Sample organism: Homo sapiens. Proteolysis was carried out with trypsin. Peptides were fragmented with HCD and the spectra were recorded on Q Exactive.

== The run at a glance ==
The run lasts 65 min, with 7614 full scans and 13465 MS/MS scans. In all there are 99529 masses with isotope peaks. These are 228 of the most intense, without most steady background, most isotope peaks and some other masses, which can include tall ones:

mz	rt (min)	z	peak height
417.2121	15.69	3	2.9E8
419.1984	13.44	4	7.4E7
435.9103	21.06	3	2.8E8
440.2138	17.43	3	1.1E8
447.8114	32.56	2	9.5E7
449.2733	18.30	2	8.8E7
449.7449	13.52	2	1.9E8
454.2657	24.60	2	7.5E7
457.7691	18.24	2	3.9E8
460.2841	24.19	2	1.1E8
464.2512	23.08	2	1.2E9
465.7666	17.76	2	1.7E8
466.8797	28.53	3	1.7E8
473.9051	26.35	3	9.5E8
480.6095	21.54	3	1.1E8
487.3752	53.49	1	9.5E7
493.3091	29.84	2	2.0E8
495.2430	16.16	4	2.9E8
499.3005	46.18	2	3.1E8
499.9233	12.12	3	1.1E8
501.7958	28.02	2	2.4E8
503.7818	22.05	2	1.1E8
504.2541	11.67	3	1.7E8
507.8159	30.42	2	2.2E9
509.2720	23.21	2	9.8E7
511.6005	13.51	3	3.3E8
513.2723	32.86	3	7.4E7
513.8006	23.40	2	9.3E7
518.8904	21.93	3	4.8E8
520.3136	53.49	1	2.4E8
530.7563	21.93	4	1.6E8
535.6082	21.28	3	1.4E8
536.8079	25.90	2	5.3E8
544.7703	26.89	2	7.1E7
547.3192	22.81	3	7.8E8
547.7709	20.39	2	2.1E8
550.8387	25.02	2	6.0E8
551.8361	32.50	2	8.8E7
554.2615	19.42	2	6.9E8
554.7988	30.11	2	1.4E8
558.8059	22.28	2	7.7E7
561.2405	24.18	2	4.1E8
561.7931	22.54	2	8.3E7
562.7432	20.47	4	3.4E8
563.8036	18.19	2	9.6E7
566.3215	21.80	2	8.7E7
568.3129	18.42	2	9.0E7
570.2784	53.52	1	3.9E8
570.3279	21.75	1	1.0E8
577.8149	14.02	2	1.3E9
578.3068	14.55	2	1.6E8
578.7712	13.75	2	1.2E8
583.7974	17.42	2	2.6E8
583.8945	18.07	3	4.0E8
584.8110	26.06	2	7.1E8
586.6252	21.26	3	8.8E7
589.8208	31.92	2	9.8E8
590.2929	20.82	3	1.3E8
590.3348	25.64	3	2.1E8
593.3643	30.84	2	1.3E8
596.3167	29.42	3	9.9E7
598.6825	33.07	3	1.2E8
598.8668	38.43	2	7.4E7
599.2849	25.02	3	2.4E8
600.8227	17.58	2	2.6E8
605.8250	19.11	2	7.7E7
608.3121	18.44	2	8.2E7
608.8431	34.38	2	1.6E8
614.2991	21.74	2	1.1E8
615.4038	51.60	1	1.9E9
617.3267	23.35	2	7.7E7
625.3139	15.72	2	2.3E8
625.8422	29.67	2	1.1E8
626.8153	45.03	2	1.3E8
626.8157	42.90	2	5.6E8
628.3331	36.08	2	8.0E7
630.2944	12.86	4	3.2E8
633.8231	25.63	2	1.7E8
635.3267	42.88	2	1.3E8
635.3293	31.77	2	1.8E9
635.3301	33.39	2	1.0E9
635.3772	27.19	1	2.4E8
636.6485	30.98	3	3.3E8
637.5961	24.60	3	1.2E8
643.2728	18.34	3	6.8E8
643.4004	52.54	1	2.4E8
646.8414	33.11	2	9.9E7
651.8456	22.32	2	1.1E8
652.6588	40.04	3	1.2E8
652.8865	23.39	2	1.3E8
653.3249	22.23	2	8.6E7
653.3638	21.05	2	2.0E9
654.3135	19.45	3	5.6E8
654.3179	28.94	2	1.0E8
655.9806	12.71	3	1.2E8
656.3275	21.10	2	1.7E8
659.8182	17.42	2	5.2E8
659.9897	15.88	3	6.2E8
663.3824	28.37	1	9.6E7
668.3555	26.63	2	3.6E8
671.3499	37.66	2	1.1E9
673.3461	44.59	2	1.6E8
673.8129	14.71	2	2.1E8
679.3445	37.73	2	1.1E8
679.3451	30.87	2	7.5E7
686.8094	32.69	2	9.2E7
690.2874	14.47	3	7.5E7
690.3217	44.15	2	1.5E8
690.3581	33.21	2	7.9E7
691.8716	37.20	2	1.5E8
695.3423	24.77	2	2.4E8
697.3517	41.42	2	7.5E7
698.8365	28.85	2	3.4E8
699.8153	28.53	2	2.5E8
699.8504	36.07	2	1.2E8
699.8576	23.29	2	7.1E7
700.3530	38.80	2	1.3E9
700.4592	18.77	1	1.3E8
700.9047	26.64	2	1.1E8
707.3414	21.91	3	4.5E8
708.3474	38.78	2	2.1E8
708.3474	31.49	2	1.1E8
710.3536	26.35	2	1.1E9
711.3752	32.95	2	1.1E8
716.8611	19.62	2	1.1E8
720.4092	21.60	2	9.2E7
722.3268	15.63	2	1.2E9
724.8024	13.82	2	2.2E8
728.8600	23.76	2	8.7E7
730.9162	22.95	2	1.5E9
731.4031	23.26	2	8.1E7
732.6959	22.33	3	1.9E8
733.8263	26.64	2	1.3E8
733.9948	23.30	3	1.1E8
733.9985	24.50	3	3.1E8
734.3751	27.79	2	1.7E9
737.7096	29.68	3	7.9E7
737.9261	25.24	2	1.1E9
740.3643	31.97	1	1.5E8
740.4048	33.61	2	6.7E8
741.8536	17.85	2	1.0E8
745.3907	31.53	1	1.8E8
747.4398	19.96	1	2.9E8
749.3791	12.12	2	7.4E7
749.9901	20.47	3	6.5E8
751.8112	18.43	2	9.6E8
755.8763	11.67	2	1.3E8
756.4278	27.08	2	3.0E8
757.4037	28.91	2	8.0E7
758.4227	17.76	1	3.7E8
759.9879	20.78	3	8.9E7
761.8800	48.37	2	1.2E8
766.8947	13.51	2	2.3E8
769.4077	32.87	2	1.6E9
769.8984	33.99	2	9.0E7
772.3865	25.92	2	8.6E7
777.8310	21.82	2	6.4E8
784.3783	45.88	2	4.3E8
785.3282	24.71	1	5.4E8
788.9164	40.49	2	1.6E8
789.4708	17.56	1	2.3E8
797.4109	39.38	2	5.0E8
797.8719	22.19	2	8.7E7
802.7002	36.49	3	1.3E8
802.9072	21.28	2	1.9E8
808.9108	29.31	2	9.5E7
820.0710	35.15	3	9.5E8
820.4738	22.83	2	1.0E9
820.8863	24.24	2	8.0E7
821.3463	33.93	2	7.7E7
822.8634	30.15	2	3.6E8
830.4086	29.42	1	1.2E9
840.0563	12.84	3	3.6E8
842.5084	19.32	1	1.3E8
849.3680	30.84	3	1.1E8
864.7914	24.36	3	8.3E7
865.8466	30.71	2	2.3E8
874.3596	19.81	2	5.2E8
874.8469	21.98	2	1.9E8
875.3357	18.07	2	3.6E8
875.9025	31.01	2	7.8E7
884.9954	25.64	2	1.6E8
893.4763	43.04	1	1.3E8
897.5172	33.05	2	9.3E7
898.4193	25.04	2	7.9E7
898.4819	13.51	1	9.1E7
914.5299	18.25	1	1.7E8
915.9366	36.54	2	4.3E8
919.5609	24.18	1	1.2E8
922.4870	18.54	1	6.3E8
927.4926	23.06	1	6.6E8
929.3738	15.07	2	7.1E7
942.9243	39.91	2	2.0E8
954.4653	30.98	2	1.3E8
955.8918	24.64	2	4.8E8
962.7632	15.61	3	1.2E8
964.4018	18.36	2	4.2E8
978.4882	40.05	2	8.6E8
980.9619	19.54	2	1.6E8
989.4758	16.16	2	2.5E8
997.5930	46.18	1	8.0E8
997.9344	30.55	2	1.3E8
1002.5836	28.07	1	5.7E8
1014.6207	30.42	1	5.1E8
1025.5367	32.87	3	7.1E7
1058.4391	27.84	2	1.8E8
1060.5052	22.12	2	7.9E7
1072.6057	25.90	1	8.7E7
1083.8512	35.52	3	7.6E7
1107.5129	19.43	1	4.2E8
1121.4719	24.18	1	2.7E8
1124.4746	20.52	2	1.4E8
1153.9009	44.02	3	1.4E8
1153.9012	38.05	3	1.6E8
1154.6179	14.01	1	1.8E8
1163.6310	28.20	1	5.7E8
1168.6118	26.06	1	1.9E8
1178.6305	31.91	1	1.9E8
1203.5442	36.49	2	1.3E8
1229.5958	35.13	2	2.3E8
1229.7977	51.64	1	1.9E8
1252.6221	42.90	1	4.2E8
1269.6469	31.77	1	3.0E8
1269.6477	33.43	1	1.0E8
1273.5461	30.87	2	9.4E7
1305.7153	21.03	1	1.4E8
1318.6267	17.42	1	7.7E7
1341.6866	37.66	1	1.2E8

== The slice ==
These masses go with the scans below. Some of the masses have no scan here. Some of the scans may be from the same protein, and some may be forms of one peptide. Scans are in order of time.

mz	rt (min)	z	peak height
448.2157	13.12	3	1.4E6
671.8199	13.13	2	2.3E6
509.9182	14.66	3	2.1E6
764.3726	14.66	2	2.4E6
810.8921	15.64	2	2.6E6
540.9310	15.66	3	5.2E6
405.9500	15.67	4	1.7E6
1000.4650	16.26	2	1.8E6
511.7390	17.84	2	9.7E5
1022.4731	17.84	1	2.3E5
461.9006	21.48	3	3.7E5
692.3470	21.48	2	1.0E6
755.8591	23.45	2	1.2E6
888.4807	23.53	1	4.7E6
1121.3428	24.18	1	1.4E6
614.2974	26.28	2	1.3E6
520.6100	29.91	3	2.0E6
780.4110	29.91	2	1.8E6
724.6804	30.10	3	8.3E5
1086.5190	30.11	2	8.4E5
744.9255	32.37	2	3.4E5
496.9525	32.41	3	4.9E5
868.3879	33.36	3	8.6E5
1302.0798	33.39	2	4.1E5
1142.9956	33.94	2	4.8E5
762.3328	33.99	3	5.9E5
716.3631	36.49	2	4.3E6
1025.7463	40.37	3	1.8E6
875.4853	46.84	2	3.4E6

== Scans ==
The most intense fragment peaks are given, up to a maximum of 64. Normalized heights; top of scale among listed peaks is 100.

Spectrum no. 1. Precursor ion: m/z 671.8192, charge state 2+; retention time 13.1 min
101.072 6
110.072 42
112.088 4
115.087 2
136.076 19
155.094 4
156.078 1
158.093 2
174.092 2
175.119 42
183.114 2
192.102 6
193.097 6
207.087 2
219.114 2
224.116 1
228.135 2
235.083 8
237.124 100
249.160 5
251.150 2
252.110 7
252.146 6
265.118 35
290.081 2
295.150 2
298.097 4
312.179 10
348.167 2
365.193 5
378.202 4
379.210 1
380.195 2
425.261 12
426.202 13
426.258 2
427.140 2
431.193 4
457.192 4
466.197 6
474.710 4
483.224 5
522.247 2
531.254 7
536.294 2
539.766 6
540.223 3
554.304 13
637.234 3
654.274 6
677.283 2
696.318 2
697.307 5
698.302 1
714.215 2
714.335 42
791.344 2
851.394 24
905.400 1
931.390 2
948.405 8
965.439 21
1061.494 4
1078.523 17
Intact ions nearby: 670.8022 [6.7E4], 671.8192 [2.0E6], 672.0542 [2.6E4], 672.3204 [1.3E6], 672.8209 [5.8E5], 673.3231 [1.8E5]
Candidate: TYLNHC[+57.0215]ELHR (confident)
Protein: Follistatin-related protein 1 (FSTL1, Q12841)
Annotation: 110.072 = imm. H | 112.088 = imm. R-17 | 136.076 = imm. Y | 158.093 = y1-17 | 175.119 = y1 | 224.116 = internal NH-28 | 228.135 = internal LN | 237.124 = a2 | 251.150 = internal LH | 252.110 = internal NH | 265.118 = b2 | 290.081 = internal C[+57.0215]E | 295.150 = y2-17 | 298.097 = internal HC[+57.0215] | 312.179 = y2 | 365.193 = internal LNH | 378.202 = b3 | 380.195 = internal ELH | 425.261 = y3 | 426.202 = y6(2+) | 427.140 = internal HC[+57.0215]E | 474.710 = y7-17(2+) | 483.224 = y7(2+) | 531.254 = y8-17(2+) | 536.294 = y4-18 | 539.766 = y8(2+) | 540.223 = internal HC[+57.0215]EL | 554.304 = y4 | 697.307 = y5-17 | 714.335 = y5 | 851.394 = y6 | 948.405 = y7-17 | 965.439 = y7 | 1061.494 = y8-17 | 1078.523 = y8

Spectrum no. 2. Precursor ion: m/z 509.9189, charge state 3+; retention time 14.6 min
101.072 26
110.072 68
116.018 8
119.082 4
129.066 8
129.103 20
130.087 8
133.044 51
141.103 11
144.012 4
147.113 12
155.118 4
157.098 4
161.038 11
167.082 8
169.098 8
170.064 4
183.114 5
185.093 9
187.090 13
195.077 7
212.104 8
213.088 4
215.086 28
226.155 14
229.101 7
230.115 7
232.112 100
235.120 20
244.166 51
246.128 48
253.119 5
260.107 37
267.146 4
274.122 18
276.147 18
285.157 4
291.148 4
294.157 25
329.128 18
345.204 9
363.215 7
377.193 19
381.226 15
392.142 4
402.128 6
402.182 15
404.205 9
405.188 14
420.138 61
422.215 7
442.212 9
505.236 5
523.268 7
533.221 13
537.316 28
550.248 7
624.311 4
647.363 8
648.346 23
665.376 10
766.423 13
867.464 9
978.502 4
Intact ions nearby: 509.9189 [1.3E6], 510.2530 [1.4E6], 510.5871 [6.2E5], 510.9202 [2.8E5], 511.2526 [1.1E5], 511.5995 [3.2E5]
Candidate: C[+57.0215]VC[+57.0215]LQTTQGVHPK (confident)
Protein: C-X-C motif chemokine 5 (CXCL5, P42830)
Annotation: 101.072 = imm. Q | 110.072 = imm. H | 129.103 = y1-18 | 130.087 = y1-17 | 133.044 = a1 | 147.113 = y1 | 157.098 = internal GV | 212.104 = internal QT-18 | 226.155 = y2-18 | 230.115 = internal QT | 232.112 = a2 | 235.120 = internal HP | 244.166 = y2 | 246.128 = internal C[+57.0215]L-28 | 260.107 = b2 | 274.122 = internal C[+57.0215]L | 285.157 = internal QGV | 294.157 = internal GVH | 363.215 = y3-18 | 381.226 = y3 | 392.142 = a3 | 402.128 = b3-18 | 402.182 = internal C[+57.0215]LQ | 420.138 = b3 | 422.215 = internal QGVH | 533.221 = b4 | 537.316 = y5 | 648.346 = y6-17 | 665.376 = y6 | 766.423 = y7 | 867.464 = y8 | 978.502 = y9-17

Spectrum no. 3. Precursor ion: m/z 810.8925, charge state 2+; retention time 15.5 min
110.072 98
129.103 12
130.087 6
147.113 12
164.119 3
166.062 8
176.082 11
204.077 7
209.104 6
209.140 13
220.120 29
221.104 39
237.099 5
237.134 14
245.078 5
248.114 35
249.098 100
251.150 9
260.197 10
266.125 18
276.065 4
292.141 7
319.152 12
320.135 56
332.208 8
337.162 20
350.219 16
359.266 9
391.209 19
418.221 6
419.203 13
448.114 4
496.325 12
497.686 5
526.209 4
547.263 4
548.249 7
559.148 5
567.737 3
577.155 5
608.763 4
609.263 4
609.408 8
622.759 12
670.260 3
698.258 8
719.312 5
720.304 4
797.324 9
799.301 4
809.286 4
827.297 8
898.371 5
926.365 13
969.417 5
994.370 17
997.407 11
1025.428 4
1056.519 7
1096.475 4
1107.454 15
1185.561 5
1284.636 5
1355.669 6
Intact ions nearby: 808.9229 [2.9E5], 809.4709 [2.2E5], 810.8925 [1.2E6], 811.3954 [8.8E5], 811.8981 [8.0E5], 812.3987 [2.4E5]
Candidate: QHAVEGDC[+57.0215]DIHVLK (confident)
Annotation: 110.072 = imm. H | 129.103 = y1-18 | 130.087 = y1-17 | 147.113 = y1 | 209.104 = internal HA | 209.140 = internal HV-28 | 237.134 = internal HV | 248.114 = b2-18 | 249.098 = b2-17 | 251.150 = internal IH | 260.197 = y2 | 266.125 = b2 | 276.065 = internal DC[+57.0215] | 319.152 = b3-18 | 320.135 = b3-17 | 337.162 = b3 | 350.219 = internal IHV | 359.266 = y3 | 418.221 = b4-18 | 419.203 = b4-17 | 448.114 = internal GDC[+57.0215]D | 496.325 = y4 | 497.686 = b9-18(2+) | 526.209 = internal C[+57.0215]DIH | 547.263 = b5-18 | 548.249 = b5-17 | 609.408 = y5 | 622.759 = b11-18(2+) | 719.312 = b7-18 | 994.370 = b9-18 | 1056.519 = y9 | 1107.454 = b10-18 | 1185.561 = y10 | 1284.636 = y11 | 1355.669 = y12

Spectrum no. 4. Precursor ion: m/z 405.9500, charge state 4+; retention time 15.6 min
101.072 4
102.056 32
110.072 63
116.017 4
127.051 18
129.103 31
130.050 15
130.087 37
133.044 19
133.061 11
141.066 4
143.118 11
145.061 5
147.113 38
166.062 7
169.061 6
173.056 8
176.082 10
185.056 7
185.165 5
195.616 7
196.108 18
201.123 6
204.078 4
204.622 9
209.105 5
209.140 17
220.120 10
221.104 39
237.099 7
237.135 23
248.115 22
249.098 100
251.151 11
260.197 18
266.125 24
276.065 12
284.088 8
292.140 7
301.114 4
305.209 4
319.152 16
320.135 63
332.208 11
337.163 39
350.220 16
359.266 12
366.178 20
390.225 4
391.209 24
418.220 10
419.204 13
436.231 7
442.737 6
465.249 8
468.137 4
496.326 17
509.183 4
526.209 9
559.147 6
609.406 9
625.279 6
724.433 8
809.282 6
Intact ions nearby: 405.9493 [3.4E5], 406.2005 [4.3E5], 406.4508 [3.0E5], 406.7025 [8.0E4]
Same neutral mass as scan 3, in a different charge state and at about the same time. Shared peaks include scan 3's b2, b3, y1, y2, y3, y4 and y5.
Candidate: QHAVEGDC[+57.0215]DIHVLK (confident)
Annotation: 101.072 = a1 | 102.056 = imm. E | 110.072 = imm. H | 129.103 = y1-18 | 130.087 = y1-17 | 133.044 = imm. C(cam) | 145.061 = internal GD-28 | 147.113 = y1 | 173.056 = internal GD | 209.105 = internal HA | 209.140 = internal HV-28 | 237.135 = internal HV | 248.115 = b2-18 | 249.098 = b2-17 | 251.151 = internal IH | 260.197 = y2 | 266.125 = b2 | 276.065 = internal DC[+57.0215] | 305.209 = y5(2+) | 319.152 = b3-18 | 320.135 = b3-17 | 337.163 = b3 | 350.220 = internal IHV | 359.266 = y3 | 366.178 = internal DIH | 418.220 = b4-18 | 419.204 = b4-17 | 436.231 = b4 | 442.737 = y7(2+) | 465.249 = internal DIHV | 496.326 = y4 | 526.209 = internal C[+57.0215]DIH | 609.406 = y5 | 724.433 = y6

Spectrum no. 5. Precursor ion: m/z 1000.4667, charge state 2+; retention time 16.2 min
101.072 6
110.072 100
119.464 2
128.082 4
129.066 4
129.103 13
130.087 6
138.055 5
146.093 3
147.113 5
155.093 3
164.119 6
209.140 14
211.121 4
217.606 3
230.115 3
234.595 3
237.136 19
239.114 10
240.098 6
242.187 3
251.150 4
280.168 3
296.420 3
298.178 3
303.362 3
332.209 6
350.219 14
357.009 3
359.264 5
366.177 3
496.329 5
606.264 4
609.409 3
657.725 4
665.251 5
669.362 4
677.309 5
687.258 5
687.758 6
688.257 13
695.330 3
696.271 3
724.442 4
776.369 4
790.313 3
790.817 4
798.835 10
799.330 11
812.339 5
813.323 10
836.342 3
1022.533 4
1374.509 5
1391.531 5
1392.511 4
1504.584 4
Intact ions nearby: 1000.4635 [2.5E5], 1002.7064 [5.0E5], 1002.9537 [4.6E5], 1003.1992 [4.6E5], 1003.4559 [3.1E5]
Candidate: not identified

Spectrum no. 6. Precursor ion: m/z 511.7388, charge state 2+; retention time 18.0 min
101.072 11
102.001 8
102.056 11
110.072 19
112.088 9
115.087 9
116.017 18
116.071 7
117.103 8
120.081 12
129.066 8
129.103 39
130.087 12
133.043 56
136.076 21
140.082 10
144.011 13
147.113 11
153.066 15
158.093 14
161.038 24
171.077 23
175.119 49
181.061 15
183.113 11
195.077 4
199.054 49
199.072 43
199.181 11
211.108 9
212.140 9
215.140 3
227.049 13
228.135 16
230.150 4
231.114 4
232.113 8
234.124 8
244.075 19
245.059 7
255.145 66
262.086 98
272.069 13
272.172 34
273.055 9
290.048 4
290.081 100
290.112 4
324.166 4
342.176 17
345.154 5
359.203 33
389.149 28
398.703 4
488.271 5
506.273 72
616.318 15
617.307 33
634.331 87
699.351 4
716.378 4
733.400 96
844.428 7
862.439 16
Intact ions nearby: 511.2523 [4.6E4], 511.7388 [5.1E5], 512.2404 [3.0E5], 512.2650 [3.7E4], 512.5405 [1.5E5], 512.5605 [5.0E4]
Candidate: C[+57.0215]EVQFSPR (confident)
Protein: Cysteine-rich motor neuron 1 protein (CRIM1, Q9NZV1)
Annotation: 101.072 = imm. Q | 102.056 = imm. E | 112.088 = imm. R-17 | 120.081 = imm. F | 133.043 = a1 | 158.093 = y1-17 | 175.119 = y1 | 228.135 = internal VQ | 255.145 = y2-17 | 262.086 = a2 | 272.069 = b2-18 | 272.172 = y2 | 290.081 = b2 | 342.176 = y3-17 | 359.203 = y3 | 389.149 = b3 | 506.273 = y4 | 616.318 = y5-18 | 617.307 = y5-17 | 634.331 = y5 | 716.378 = y6-17 | 733.400 = y6 | 844.428 = y7-18 | 862.439 = y7

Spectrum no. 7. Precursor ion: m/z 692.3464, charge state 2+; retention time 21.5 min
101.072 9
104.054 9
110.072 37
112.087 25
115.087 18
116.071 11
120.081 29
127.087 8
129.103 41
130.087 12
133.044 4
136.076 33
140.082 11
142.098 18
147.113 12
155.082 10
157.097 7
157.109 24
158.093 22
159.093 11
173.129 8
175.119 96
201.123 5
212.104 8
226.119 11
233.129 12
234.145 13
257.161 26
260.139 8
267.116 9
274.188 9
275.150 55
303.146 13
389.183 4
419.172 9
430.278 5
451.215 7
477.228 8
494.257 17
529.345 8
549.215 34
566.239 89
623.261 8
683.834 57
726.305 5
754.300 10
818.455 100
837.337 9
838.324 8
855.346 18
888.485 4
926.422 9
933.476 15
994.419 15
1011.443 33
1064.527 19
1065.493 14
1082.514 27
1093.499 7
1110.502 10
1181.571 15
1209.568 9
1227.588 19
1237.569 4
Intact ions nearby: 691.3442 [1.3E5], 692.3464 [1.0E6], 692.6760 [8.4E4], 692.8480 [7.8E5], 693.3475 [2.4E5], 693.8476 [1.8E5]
Candidate: RYMDGMTVGVVR (confident)
Protein: Fibulin-1 (FBLN1, P23142)
Annotation: 104.054 = imm. M | 112.087 = imm. R-17 | 129.103 = internal VG-28 | 136.076 = imm. Y | 157.097 = internal VG | 157.109 = y1-18 | 158.093 = y1-17 | 173.129 = internal TV-28 | 175.119 = y1 | 201.123 = internal TV | 257.161 = y2-17 | 274.188 = y2 | 303.146 = b2-17 | 389.183 = internal GMTV | 419.172 = b7-18(2+) | 430.278 = y4 | 451.215 = b3 | 529.345 = y5 | 549.215 = b4-17 | 566.239 = b4 | 623.261 = b5 | 683.834 = parent-17(2+) | 726.305 = a6 | 754.300 = b6 | 818.455 = y8 | 837.337 = b7-18 | 838.324 = b7-17 | 855.346 = b7 | 933.476 = y9 | 994.419 = b9-17 | 1011.443 = b9 | 1064.527 = y10 | 1082.514 = a10 | 1110.502 = b10 | 1209.568 = b11 | 1227.588 = y11

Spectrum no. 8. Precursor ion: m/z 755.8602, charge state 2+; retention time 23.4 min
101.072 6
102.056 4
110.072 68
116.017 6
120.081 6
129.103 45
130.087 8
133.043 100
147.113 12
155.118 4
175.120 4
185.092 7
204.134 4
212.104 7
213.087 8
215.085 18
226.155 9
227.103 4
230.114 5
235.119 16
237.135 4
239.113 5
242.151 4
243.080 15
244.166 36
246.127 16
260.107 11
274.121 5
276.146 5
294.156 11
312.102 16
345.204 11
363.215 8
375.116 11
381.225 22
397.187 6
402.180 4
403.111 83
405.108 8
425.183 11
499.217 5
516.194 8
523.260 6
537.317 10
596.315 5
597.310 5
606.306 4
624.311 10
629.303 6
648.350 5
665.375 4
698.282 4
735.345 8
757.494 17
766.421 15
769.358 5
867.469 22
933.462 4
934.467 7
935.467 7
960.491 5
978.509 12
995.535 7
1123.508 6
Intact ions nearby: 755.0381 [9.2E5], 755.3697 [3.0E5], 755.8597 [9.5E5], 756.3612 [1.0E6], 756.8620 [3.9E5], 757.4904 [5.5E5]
Against scan 2, the neutral mass is about 17.03 Da lighter. The peaks in common include that scan's y1, y2, y3, y5, y6, y7 and y8. Moved by the same mass: that scan's b2 to 243.080, b3 to 403.111, b4 to 516.194.
Candidate: C[+39.9949]VC[+57.0215]LQTTQGVHPK (likely)
Protein: C-X-C motif chemokine 5 (CXCL5, P42830), if the peptide is right
Annotation: 101.072 = imm. Q | 110.072 = imm. H | 116.017 = a1 | 129.103 = y1-18 | 130.087 = y1-17 | 133.043 = imm. C(cam) | 147.113 = y1 | 212.104 = internal QT-18 | 215.085 = a2 | 226.155 = y2-18 | 230.114 = internal QT | 235.119 = internal HP | 237.135 = internal VH | 242.151 = internal LQ | 243.080 = b2 | 244.166 = y2 | 246.127 = internal C[+57.0215]L-28 | 260.107 = internal VC[+57.0215] | 274.121 = internal C[+57.0215]L | 294.156 = internal GVH | 363.215 = y3-18 | 375.116 = a3 | 381.225 = y3 | 402.180 = internal C[+57.0215]LQ | 403.111 = b3 | 516.194 = b4 | 537.317 = y5 | 648.350 = y6-17 | 665.375 = y6 | 766.421 = y7 | 867.469 = y8 | 978.509 = y9-17 | 995.535 = y9

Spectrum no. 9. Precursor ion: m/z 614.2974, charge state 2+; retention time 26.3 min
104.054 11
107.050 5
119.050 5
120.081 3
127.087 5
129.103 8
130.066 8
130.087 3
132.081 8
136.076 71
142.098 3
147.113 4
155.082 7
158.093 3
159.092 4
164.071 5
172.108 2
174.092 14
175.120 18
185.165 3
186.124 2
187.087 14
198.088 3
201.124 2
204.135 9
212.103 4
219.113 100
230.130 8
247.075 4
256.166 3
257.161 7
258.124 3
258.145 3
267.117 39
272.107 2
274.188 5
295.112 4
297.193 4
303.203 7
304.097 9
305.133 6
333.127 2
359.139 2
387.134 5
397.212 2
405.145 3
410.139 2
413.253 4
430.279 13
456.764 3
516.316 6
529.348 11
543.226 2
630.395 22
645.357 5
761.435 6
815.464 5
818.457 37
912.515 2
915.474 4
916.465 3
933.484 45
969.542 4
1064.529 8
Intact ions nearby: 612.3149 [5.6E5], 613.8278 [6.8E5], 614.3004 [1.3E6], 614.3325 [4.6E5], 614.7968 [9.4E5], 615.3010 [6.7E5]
Compared with scan 7, this peptide measures about 156.10 Da lighter. Shared peaks include that scan's y1, y2, y4, y5, y8, y9 and y10. Moved by the same mass: that scan's b3 to 295.112 (b2 here), b4 to 410.139 (b3 here).
Candidate: YMDGMTVGVVR (confident)
Protein: Fibulin-1 (FBLN1, P23142)
Annotation: 104.054 = imm. M | 136.076 = imm. Y | 158.093 = y1-17 | 175.120 = y1 | 201.124 = internal TV | 247.075 = internal MD | 256.166 = internal VGV | 257.161 = y2-17 | 258.145 = internal TVG | 267.117 = a2 | 274.188 = y2 | 295.112 = b2 | 304.097 = internal MDG | 405.145 = internal DGMT | 410.139 = b3 | 413.253 = y4-17 | 430.279 = y4 | 529.348 = y5 | 630.395 = y6 | 761.435 = y7 | 818.457 = y8 | 915.474 = y9-18 | 916.465 = y9-17 | 933.484 = y9 | 1064.529 = y10

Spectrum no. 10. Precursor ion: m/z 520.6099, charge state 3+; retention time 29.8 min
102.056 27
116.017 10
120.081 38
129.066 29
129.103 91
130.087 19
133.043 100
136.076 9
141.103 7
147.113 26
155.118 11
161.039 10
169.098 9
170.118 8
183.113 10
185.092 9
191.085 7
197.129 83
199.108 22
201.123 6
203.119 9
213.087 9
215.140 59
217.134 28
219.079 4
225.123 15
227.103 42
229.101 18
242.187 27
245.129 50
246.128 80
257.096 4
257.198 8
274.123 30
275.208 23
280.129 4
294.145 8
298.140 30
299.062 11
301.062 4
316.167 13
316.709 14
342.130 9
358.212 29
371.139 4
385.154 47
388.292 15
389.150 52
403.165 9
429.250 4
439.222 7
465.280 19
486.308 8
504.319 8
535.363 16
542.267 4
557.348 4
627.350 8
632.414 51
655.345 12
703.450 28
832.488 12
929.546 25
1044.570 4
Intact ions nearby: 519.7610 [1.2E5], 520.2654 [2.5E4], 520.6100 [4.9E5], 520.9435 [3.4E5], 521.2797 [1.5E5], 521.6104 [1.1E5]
Candidate: EIC[+57.0215]LDPEAPFLKK (confident)
Protein: C-X-C motif chemokine 5 (CXCL5, P42830)
Annotation: 102.056 = a1 | 120.081 = imm. F | 129.103 = y1-18 | 130.087 = y1-17 | 133.043 = imm. C(cam) | 147.113 = y1 | 215.140 = a2 | 225.123 = b2-18 | 257.198 = y2-18 | 275.208 = y2 | 280.129 = internal PEA-18 | 298.140 = internal PEA | 316.167 = internal APF | 316.709 = y5(2+) | 342.130 = internal DPE | 358.212 = internal PFL | 385.154 = b3-18 | 388.292 = y3 | 389.150 = internal C[+57.0215]LD | 403.165 = b3 | 429.250 = internal APFL | 465.280 = y8(2+) | 486.308 = internal PFLK | 535.363 = y4 | 632.414 = y5 | 655.345 = internal PEAPFL | 703.450 = y6 | 832.488 = y7 | 929.546 = y8 | 1044.570 = y9

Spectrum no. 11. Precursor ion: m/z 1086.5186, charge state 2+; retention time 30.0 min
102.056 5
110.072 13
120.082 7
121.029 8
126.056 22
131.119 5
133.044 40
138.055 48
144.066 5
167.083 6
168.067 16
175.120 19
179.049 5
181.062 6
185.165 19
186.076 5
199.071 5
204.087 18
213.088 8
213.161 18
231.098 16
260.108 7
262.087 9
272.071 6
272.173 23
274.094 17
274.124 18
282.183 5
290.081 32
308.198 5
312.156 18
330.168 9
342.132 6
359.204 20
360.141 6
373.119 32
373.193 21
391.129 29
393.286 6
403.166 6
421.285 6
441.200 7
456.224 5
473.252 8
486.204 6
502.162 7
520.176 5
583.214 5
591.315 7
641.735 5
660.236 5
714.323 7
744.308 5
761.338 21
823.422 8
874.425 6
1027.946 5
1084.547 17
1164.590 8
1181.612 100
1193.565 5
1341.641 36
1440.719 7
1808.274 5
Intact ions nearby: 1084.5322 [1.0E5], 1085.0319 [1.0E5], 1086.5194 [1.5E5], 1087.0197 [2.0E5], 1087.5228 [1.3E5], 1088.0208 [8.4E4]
Candidate: VLC[+57.0215]ETEVC[+57.0215]PPLLC[+57.0215]QNPSR (confident)
Protein: Cysteine-rich motor neuron 1 protein (CRIM1, Q9NZV1)
Annotation: 102.056 = imm. E | 133.044 = imm. C(cam) | 175.120 = y1 | 185.165 = a2 | 213.161 = b2 | 308.198 = internal PPL | 312.156 = internal TEV-18 | 330.168 = internal TEV | 342.132 = internal ETE-18 | 359.204 = y3 | 360.141 = internal ETE | 373.119 = internal C[+57.0215]ET-18 | 373.193 = b3 | 391.129 = internal C[+57.0215]ET | 403.166 = internal LC[+57.0215]E | 421.285 = internal PPLL | 456.224 = y4-17 | 473.252 = y4 | 486.204 = internal EVC[+57.0215]P | 520.176 = internal C[+57.0215]ETE | 591.315 = y10(2+) | 714.323 = b6-18 | 744.308 = y6-17 | 761.338 = y6 | 874.425 = y7 | 1084.547 = y9 | 1164.590 = y10-17 | 1181.612 = y10 | 1341.641 = y11 | 1440.719 = y12

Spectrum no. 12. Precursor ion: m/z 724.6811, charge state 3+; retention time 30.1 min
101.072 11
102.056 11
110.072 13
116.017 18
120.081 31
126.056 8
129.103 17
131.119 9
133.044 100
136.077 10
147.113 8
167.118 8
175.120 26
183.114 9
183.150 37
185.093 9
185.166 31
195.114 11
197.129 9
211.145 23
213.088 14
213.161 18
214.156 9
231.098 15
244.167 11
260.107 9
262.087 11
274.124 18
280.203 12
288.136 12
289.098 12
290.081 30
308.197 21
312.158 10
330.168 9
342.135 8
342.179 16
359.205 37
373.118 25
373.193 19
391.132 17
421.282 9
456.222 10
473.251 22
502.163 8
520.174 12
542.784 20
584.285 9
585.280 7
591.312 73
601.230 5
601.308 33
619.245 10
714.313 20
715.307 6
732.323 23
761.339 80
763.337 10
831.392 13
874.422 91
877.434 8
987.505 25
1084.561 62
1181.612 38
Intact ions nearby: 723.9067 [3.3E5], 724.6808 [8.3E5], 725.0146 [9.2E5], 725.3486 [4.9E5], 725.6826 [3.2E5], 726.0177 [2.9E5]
The same neutral mass as scan 11, in a different charge state and at about the same time. The peaks in common include that scan's y1, y3, y4, y6, y7, y9, y10 and y10(2+).
Candidate: VLC[+57.0215]ETEVC[+57.0215]PPLLC[+57.0215]QNPSR (confident)
Protein: Cysteine-rich motor neuron 1 protein (CRIM1, Q9NZV1)
Annotation: 101.072 = imm. Q | 102.056 = imm. E | 133.044 = imm. C(cam) | 167.118 = internal PP-28 | 175.120 = y1 | 183.150 = internal PL-28 | 185.093 = internal PS | 185.166 = a2 | 195.114 = internal PP | 211.145 = internal PL | 213.088 = internal ET-18 | 213.161 = b2 | 231.098 = internal ET | 260.107 = internal VC[+57.0215] | 262.087 = internal C[+57.0215]E-28 | 274.124 = internal LC[+57.0215] | 289.098 = internal C[+57.0215]Q | 290.081 = internal C[+57.0215]E | 308.197 = internal PPL | 312.158 = internal TEV-18 | 330.168 = internal TEV | 342.179 = y3-17 | 359.205 = y3 | 373.118 = internal C[+57.0215]ET-18 | 373.193 = b3 | 391.132 = internal C[+57.0215]ET | 421.282 = internal PPLL | 456.222 = y4-17 | 473.251 = y4 | 520.174 = internal C[+57.0215]ETE | 542.784 = y9(2+) | 584.285 = y5-17 | 591.312 = y10(2+) | 601.308 = y5 | 714.313 = b6-18 | 732.323 = b6 | 761.339 = y6 | 831.392 = b7 | 874.422 = y7 | 987.505 = y8 | 1084.561 = y9 | 1181.612 = y10

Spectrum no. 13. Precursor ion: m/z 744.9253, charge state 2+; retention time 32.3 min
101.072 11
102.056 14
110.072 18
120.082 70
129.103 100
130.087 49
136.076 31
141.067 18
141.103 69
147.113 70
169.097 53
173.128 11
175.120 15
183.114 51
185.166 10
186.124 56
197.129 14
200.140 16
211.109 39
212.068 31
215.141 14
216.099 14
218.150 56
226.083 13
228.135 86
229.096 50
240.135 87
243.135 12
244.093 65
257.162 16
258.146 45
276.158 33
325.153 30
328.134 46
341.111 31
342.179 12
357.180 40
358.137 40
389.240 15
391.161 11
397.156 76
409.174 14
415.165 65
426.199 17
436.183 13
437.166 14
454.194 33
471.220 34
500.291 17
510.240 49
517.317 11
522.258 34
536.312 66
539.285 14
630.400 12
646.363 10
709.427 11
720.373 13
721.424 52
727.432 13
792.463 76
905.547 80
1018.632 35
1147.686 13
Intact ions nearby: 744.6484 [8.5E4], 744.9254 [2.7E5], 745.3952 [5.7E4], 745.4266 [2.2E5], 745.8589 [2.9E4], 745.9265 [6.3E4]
Candidate: LNNELLAK[+57.0215]FLEK (probable)
Annotation: 102.056 = imm. E | 120.082 = imm. F | 129.103 = y1-18 | 130.087 = y1-17 | 147.113 = y1 | 200.140 = a2 | 211.109 = b2-17 | 228.135 = b2 | 258.146 = y2-18 | 276.158 = y2 | 325.153 = b3-17 | 342.179 = b3 | 357.180 = internal NEL | 358.137 = internal NNE | 389.240 = y3 | 454.194 = b4-17 | 471.220 = b4 | 517.317 = internal LAK[+57.0215]F | 536.312 = y4 | 721.424 = y5 | 792.463 = y6 | 905.547 = y7 | 1018.632 = y8 | 1147.686 = y9

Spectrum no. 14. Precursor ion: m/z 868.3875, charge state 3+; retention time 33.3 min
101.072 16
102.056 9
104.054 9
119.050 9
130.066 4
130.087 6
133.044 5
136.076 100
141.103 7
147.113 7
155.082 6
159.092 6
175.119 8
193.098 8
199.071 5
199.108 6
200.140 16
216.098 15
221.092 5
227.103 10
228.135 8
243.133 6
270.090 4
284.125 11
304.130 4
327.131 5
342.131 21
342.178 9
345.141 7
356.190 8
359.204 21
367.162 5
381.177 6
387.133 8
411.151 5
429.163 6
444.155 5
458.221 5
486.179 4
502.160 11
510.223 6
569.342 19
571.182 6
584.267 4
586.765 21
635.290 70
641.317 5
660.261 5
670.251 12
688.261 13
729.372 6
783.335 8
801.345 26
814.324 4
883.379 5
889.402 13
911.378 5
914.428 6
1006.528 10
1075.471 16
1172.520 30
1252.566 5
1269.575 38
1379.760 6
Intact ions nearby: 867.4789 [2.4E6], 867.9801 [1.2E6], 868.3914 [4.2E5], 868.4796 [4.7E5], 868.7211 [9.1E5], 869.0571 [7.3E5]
Candidate: C[+57.0215]PEDSVLIEGYAPPGEC[+57.0215]C[+57.0215]PLPSR (confident)
Protein: Cysteine-rich motor neuron 1 protein (CRIM1, Q9NZV1)
Annotation: 102.056 = imm. E | 133.044 = a1 | 136.076 = imm. Y | 155.082 = internal PG | 175.119 = y1 | 193.098 = internal GY-28 | 199.108 = internal PE-28 | 221.092 = internal GY | 227.103 = internal PE | 228.135 = y4-17(2+) | 243.133 = internal IE | 284.125 = internal PGE | 342.131 = internal PED | 342.178 = y3-17 | 359.204 = y3 | 381.177 = internal PPGE | 387.133 = b3 | 429.163 = internal PEDS | 444.155 = internal PGEC[+57.0215] | 502.160 = b4 | 569.342 = y5 | 571.182 = b5-18 | 586.765 = y10(2+) | 635.290 = y11(2+) | 641.317 = internal PEDSVL | 670.251 = b6-18 | 688.261 = b6 | 729.372 = y6 | 783.335 = b7-18 | 801.345 = b7 | 889.402 = y7 | 914.428 = b8 | 1075.471 = y9 | 1172.520 = y10 | 1269.575 = y11

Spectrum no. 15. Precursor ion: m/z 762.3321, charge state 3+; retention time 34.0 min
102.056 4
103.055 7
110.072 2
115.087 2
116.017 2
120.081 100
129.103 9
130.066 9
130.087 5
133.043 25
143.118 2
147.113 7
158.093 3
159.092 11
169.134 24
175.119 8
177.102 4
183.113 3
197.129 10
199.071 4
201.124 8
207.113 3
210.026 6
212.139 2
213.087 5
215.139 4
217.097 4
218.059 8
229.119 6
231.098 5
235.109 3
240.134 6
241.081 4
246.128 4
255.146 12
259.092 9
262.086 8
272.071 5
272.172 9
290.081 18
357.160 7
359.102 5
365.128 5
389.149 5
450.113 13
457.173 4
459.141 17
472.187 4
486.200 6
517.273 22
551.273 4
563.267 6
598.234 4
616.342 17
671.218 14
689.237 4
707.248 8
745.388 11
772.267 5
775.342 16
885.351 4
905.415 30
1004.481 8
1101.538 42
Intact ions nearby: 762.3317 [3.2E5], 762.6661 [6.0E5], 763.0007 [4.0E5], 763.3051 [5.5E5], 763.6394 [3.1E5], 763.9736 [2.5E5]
Candidate: C[+57.0215]EC[+57.0215]LSGLC[+57.0215]GFPVC[+57.0215]EVGSTPR (confident)
Protein: Cysteine-rich motor neuron 1 protein (CRIM1, Q9NZV1)
Annotation: 102.056 = imm. E | 120.081 = imm. F | 133.043 = a1 | 158.093 = y1-17 | 169.134 = internal PV-28 | 175.119 = y1 | 183.113 = internal LS-18 | 197.129 = internal PV | 201.124 = internal LS | 218.059 = internal C[+57.0215]G | 229.119 = internal EV | 255.146 = y2-17 | 262.086 = a2 | 272.071 = b2-18 | 272.172 = y2 | 290.081 = b2 | 357.160 = internal PVC[+57.0215] | 365.128 = internal C[+57.0215]GF | 389.149 = internal VC[+57.0215]E | 450.113 = b3 | 486.200 = internal PVC[+57.0215]E | 517.273 = y5 | 551.273 = y10(2+) | 616.342 = y6 | 689.237 = b6-18 | 707.248 = b6 | 745.388 = y7 | 905.415 = y8 | 1004.481 = y9 | 1101.538 = y10

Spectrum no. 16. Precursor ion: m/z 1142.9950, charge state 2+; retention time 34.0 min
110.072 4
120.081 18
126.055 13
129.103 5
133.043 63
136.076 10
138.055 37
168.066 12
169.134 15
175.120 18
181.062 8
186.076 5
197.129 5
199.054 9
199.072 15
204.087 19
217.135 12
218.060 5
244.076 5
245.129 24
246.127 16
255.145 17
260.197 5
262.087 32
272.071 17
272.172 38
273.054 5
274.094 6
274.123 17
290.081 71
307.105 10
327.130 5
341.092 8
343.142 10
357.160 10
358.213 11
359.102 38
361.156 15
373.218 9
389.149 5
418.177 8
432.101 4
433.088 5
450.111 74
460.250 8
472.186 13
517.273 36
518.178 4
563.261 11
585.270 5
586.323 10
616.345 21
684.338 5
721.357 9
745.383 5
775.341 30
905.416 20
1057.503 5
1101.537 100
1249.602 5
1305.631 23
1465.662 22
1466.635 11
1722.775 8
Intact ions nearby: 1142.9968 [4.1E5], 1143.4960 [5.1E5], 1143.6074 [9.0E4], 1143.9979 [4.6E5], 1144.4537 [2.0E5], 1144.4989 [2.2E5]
Same neutral mass as scan 15, at another charge and at about the same time. Shared peaks include that scan's b3, y1, y2, y5, y6, y7, y8 and y10.
Candidate: C[+57.0215]EC[+57.0215]LSGLC[+57.0215]GFPVC[+57.0215]EVGSTPR (confident)
Protein: Cysteine-rich motor neuron 1 protein (CRIM1, Q9NZV1)
Annotation: 120.081 = imm. F | 133.043 = a1 | 169.134 = internal PV-28 | 175.120 = y1 | 197.129 = internal PV | 217.135 = internal FP-28 | 218.060 = internal C[+57.0215]G | 245.129 = internal FP | 246.127 = internal C[+57.0215]L-28 | 255.145 = y2-17 | 262.087 = a2 | 272.071 = b2-18 | 272.172 = y2 | 274.123 = internal C[+57.0215]L | 290.081 = b2 | 343.142 = internal C[+57.0215]LS-18 | 357.160 = internal PVC[+57.0215] | 361.156 = internal C[+57.0215]LS | 373.218 = y3 | 389.149 = internal VC[+57.0215]E | 418.177 = internal C[+57.0215]LSG | 432.101 = b3-18 | 450.111 = b3 | 460.250 = y4 | 517.273 = y5 | 585.270 = internal PVC[+57.0215]EV | 616.345 = y6 | 745.383 = y7 | 905.416 = y8 | 1101.537 = y10 | 1305.631 = y12 | 1465.662 = y13 | 1722.775 = y16

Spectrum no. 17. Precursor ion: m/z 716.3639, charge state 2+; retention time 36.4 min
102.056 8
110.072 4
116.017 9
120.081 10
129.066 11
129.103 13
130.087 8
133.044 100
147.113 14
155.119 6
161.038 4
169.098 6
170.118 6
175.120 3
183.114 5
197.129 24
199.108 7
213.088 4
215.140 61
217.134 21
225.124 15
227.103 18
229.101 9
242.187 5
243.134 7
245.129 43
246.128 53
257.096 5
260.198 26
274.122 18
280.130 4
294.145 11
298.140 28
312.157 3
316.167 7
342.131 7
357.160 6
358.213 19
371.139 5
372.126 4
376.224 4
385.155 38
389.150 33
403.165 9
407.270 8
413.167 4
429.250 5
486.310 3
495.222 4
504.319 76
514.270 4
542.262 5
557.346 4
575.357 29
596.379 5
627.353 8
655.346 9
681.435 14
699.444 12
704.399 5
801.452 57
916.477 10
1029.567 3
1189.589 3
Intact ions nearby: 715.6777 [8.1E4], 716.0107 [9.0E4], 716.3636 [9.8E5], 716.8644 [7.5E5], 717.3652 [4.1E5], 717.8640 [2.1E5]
Compared with scan 10, this peptide measures about 128.09 Da lighter. The peaks in common include scan 10's b3 and y1. Shifted by that mass: that scan's y3 to 260.198 (y2 here), y4 to 407.270 (y3 here), y5 to 504.319 (y4 here), y6 to 575.357 (y5 here), y7 to 704.399 (y6 here).
Candidate: EIC[+57.0215]LDPEAPFLK (confident)
Protein: C-X-C motif chemokine 5 (CXCL5, P42830)
Annotation: 102.056 = a1 | 120.081 = imm. F | 129.103 = y1-18 | 130.087 = y1-17 | 133.044 = imm. C(cam) | 147.113 = y1 | 169.098 = internal AP | 199.108 = internal PE-28 | 213.088 = internal DP | 215.140 = a2 | 217.134 = internal PF-28 | 225.124 = b2-18 | 227.103 = internal PE | 242.187 = y2-18 | 243.134 = b2 | 245.129 = internal PF | 246.128 = internal IC[+57.0215]-28 | 260.198 = y2 | 274.122 = internal IC[+57.0215] | 280.130 = internal PEA-18 | 298.140 = internal PEA | 316.167 = internal APF | 342.131 = internal DPE | 358.213 = internal PFL | 385.155 = b3-18 | 389.150 = internal C[+57.0215]LD | 403.165 = b3 | 407.270 = y3 | 413.167 = internal DPEA | 429.250 = internal APFL | 486.310 = y4-18 | 504.319 = y4 | 542.262 = internal PEAPF | 575.357 = y5 | 655.346 = internal PEAPFL | 704.399 = y6 | 801.452 = y7 | 916.477 = y8 | 1029.567 = y9 | 1189.589 = y10

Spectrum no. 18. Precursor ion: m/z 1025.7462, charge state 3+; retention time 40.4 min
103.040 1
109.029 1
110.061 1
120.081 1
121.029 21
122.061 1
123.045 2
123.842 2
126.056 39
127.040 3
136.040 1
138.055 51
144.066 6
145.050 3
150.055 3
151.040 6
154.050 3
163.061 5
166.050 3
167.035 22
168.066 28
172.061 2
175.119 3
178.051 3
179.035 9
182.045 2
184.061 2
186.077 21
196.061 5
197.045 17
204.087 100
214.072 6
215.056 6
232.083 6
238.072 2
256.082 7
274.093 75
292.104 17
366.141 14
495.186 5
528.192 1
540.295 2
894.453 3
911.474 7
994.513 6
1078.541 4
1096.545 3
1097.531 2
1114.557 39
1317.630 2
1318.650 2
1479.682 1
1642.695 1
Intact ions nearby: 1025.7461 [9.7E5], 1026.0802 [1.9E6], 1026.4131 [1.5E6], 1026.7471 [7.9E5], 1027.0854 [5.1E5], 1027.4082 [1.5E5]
Candidate: N[+2163.7459]GSLFAFR (probable)
Protein: Vitronectin (VTN, P04004)
Annotation: 120.081 = imm. F | 138.055 = oxonium HexNAc fragment | 144.066 = oxonium HexNAc fragment | 168.066 = oxonium HexNAc-2H2O | 175.119 = y1 | 186.077 = oxonium HexNAc-H2O | 204.087 = oxonium HexNAc | 274.093 = oxonium NeuAc-H2O | 292.104 = oxonium NeuAc | 366.141 = oxonium HexHexNAc | 528.192 = oxonium Hex2HexNAc | 540.295 = y4 | 911.474 = Y0 | 1114.557 = Y1 | 1317.630 = Y2 | 1479.682 = Y3

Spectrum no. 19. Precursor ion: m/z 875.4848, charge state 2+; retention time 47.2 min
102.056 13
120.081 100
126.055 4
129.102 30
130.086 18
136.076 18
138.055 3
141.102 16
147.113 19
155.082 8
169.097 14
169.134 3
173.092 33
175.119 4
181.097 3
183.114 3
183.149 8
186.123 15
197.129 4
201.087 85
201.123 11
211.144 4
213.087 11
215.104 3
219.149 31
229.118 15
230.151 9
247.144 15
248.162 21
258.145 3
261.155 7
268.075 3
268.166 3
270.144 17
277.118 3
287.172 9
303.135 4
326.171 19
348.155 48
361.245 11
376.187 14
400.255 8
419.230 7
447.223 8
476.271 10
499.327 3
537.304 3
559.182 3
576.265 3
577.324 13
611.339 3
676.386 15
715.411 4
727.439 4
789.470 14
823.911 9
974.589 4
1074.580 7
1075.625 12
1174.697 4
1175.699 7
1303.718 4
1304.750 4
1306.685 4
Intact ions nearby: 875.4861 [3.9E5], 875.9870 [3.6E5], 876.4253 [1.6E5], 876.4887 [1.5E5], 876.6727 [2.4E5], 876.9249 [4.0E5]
Candidate: none found

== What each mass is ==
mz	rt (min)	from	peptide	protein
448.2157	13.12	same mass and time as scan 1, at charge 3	TYLNHC[+57.0215]ELHR	FSTL1
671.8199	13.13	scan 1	TYLNHC[+57.0215]ELHR	FSTL1
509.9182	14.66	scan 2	C[+57.0215]VC[+57.0215]LQTTQGVHPK	CXCL5
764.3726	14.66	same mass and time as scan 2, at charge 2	C[+57.0215]VC[+57.0215]LQTTQGVHPK	CXCL5
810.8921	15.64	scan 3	QHAVEGDC[+57.0215]DIHVLK	-
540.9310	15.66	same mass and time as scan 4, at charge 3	QHAVEGDC[+57.0215]DIHVLK	-
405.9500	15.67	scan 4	QHAVEGDC[+57.0215]DIHVLK	-
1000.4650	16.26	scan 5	unassigned	-
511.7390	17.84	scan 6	C[+57.0215]EVQFSPR	CRIM1
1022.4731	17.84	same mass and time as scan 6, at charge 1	C[+57.0215]EVQFSPR	CRIM1
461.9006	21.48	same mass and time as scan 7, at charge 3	RYMDGMTVGVVR	FBLN1
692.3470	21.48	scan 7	RYMDGMTVGVVR	FBLN1
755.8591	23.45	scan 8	C[+39.9949]VC[+57.0215]LQTTQGVHPK (uncertain)	CXCL5, if the peptide is right
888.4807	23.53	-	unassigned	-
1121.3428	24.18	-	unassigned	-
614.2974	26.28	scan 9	YMDGMTVGVVR	FBLN1
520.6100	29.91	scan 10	EIC[+57.0215]LDPEAPFLKK	CXCL5
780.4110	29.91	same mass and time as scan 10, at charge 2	EIC[+57.0215]LDPEAPFLKK	CXCL5
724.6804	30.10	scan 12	VLC[+57.0215]ETEVC[+57.0215]PPLLC[+57.0215]QNPSR	CRIM1
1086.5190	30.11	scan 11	VLC[+57.0215]ETEVC[+57.0215]PPLLC[+57.0215]QNPSR	CRIM1
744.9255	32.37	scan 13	LNNELLAK[+57.0215]FLEK	-
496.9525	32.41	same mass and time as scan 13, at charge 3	LNNELLAK[+57.0215]FLEK	-
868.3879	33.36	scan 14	C[+57.0215]PEDSVLIEGYAPPGEC[+57.0215]C[+57.0215]PLPSR	CRIM1
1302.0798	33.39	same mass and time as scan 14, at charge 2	C[+57.0215]PEDSVLIEGYAPPGEC[+57.0215]C[+57.0215]PLPSR	CRIM1
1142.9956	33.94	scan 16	C[+57.0215]EC[+57.0215]LSGLC[+57.0215]GFPVC[+57.0215]EVGSTPR	CRIM1
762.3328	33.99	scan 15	C[+57.0215]EC[+57.0215]LSGLC[+57.0215]GFPVC[+57.0215]EVGSTPR	CRIM1
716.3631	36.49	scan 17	EIC[+57.0215]LDPEAPFLK	CXCL5
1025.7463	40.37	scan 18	N[+2163.7459]GSLFAFR	VTN
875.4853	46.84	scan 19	unassigned	-

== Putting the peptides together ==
- Scans 2, 10 and 17: 3 peptides of C-X-C motif chemokine 5 (CXCL5, P42830). These scans cover residues 49-61 and 89-101 of its 114 residues. Scan 8 may belong here too.
- Scans 6, 11, 12, 14, 15 and 16: 4 peptides of Cysteine-rich motor neuron 1 protein (CRIM1, Q9NZV1). These scans cover residues 179-209, 291-310 and 708-725 of its 1036 residues.
- Scans 7 and 9: 2 peptides of Fibulin-1 (FBLN1, P23142). These scans cover residues 650-661 of its 703 residues.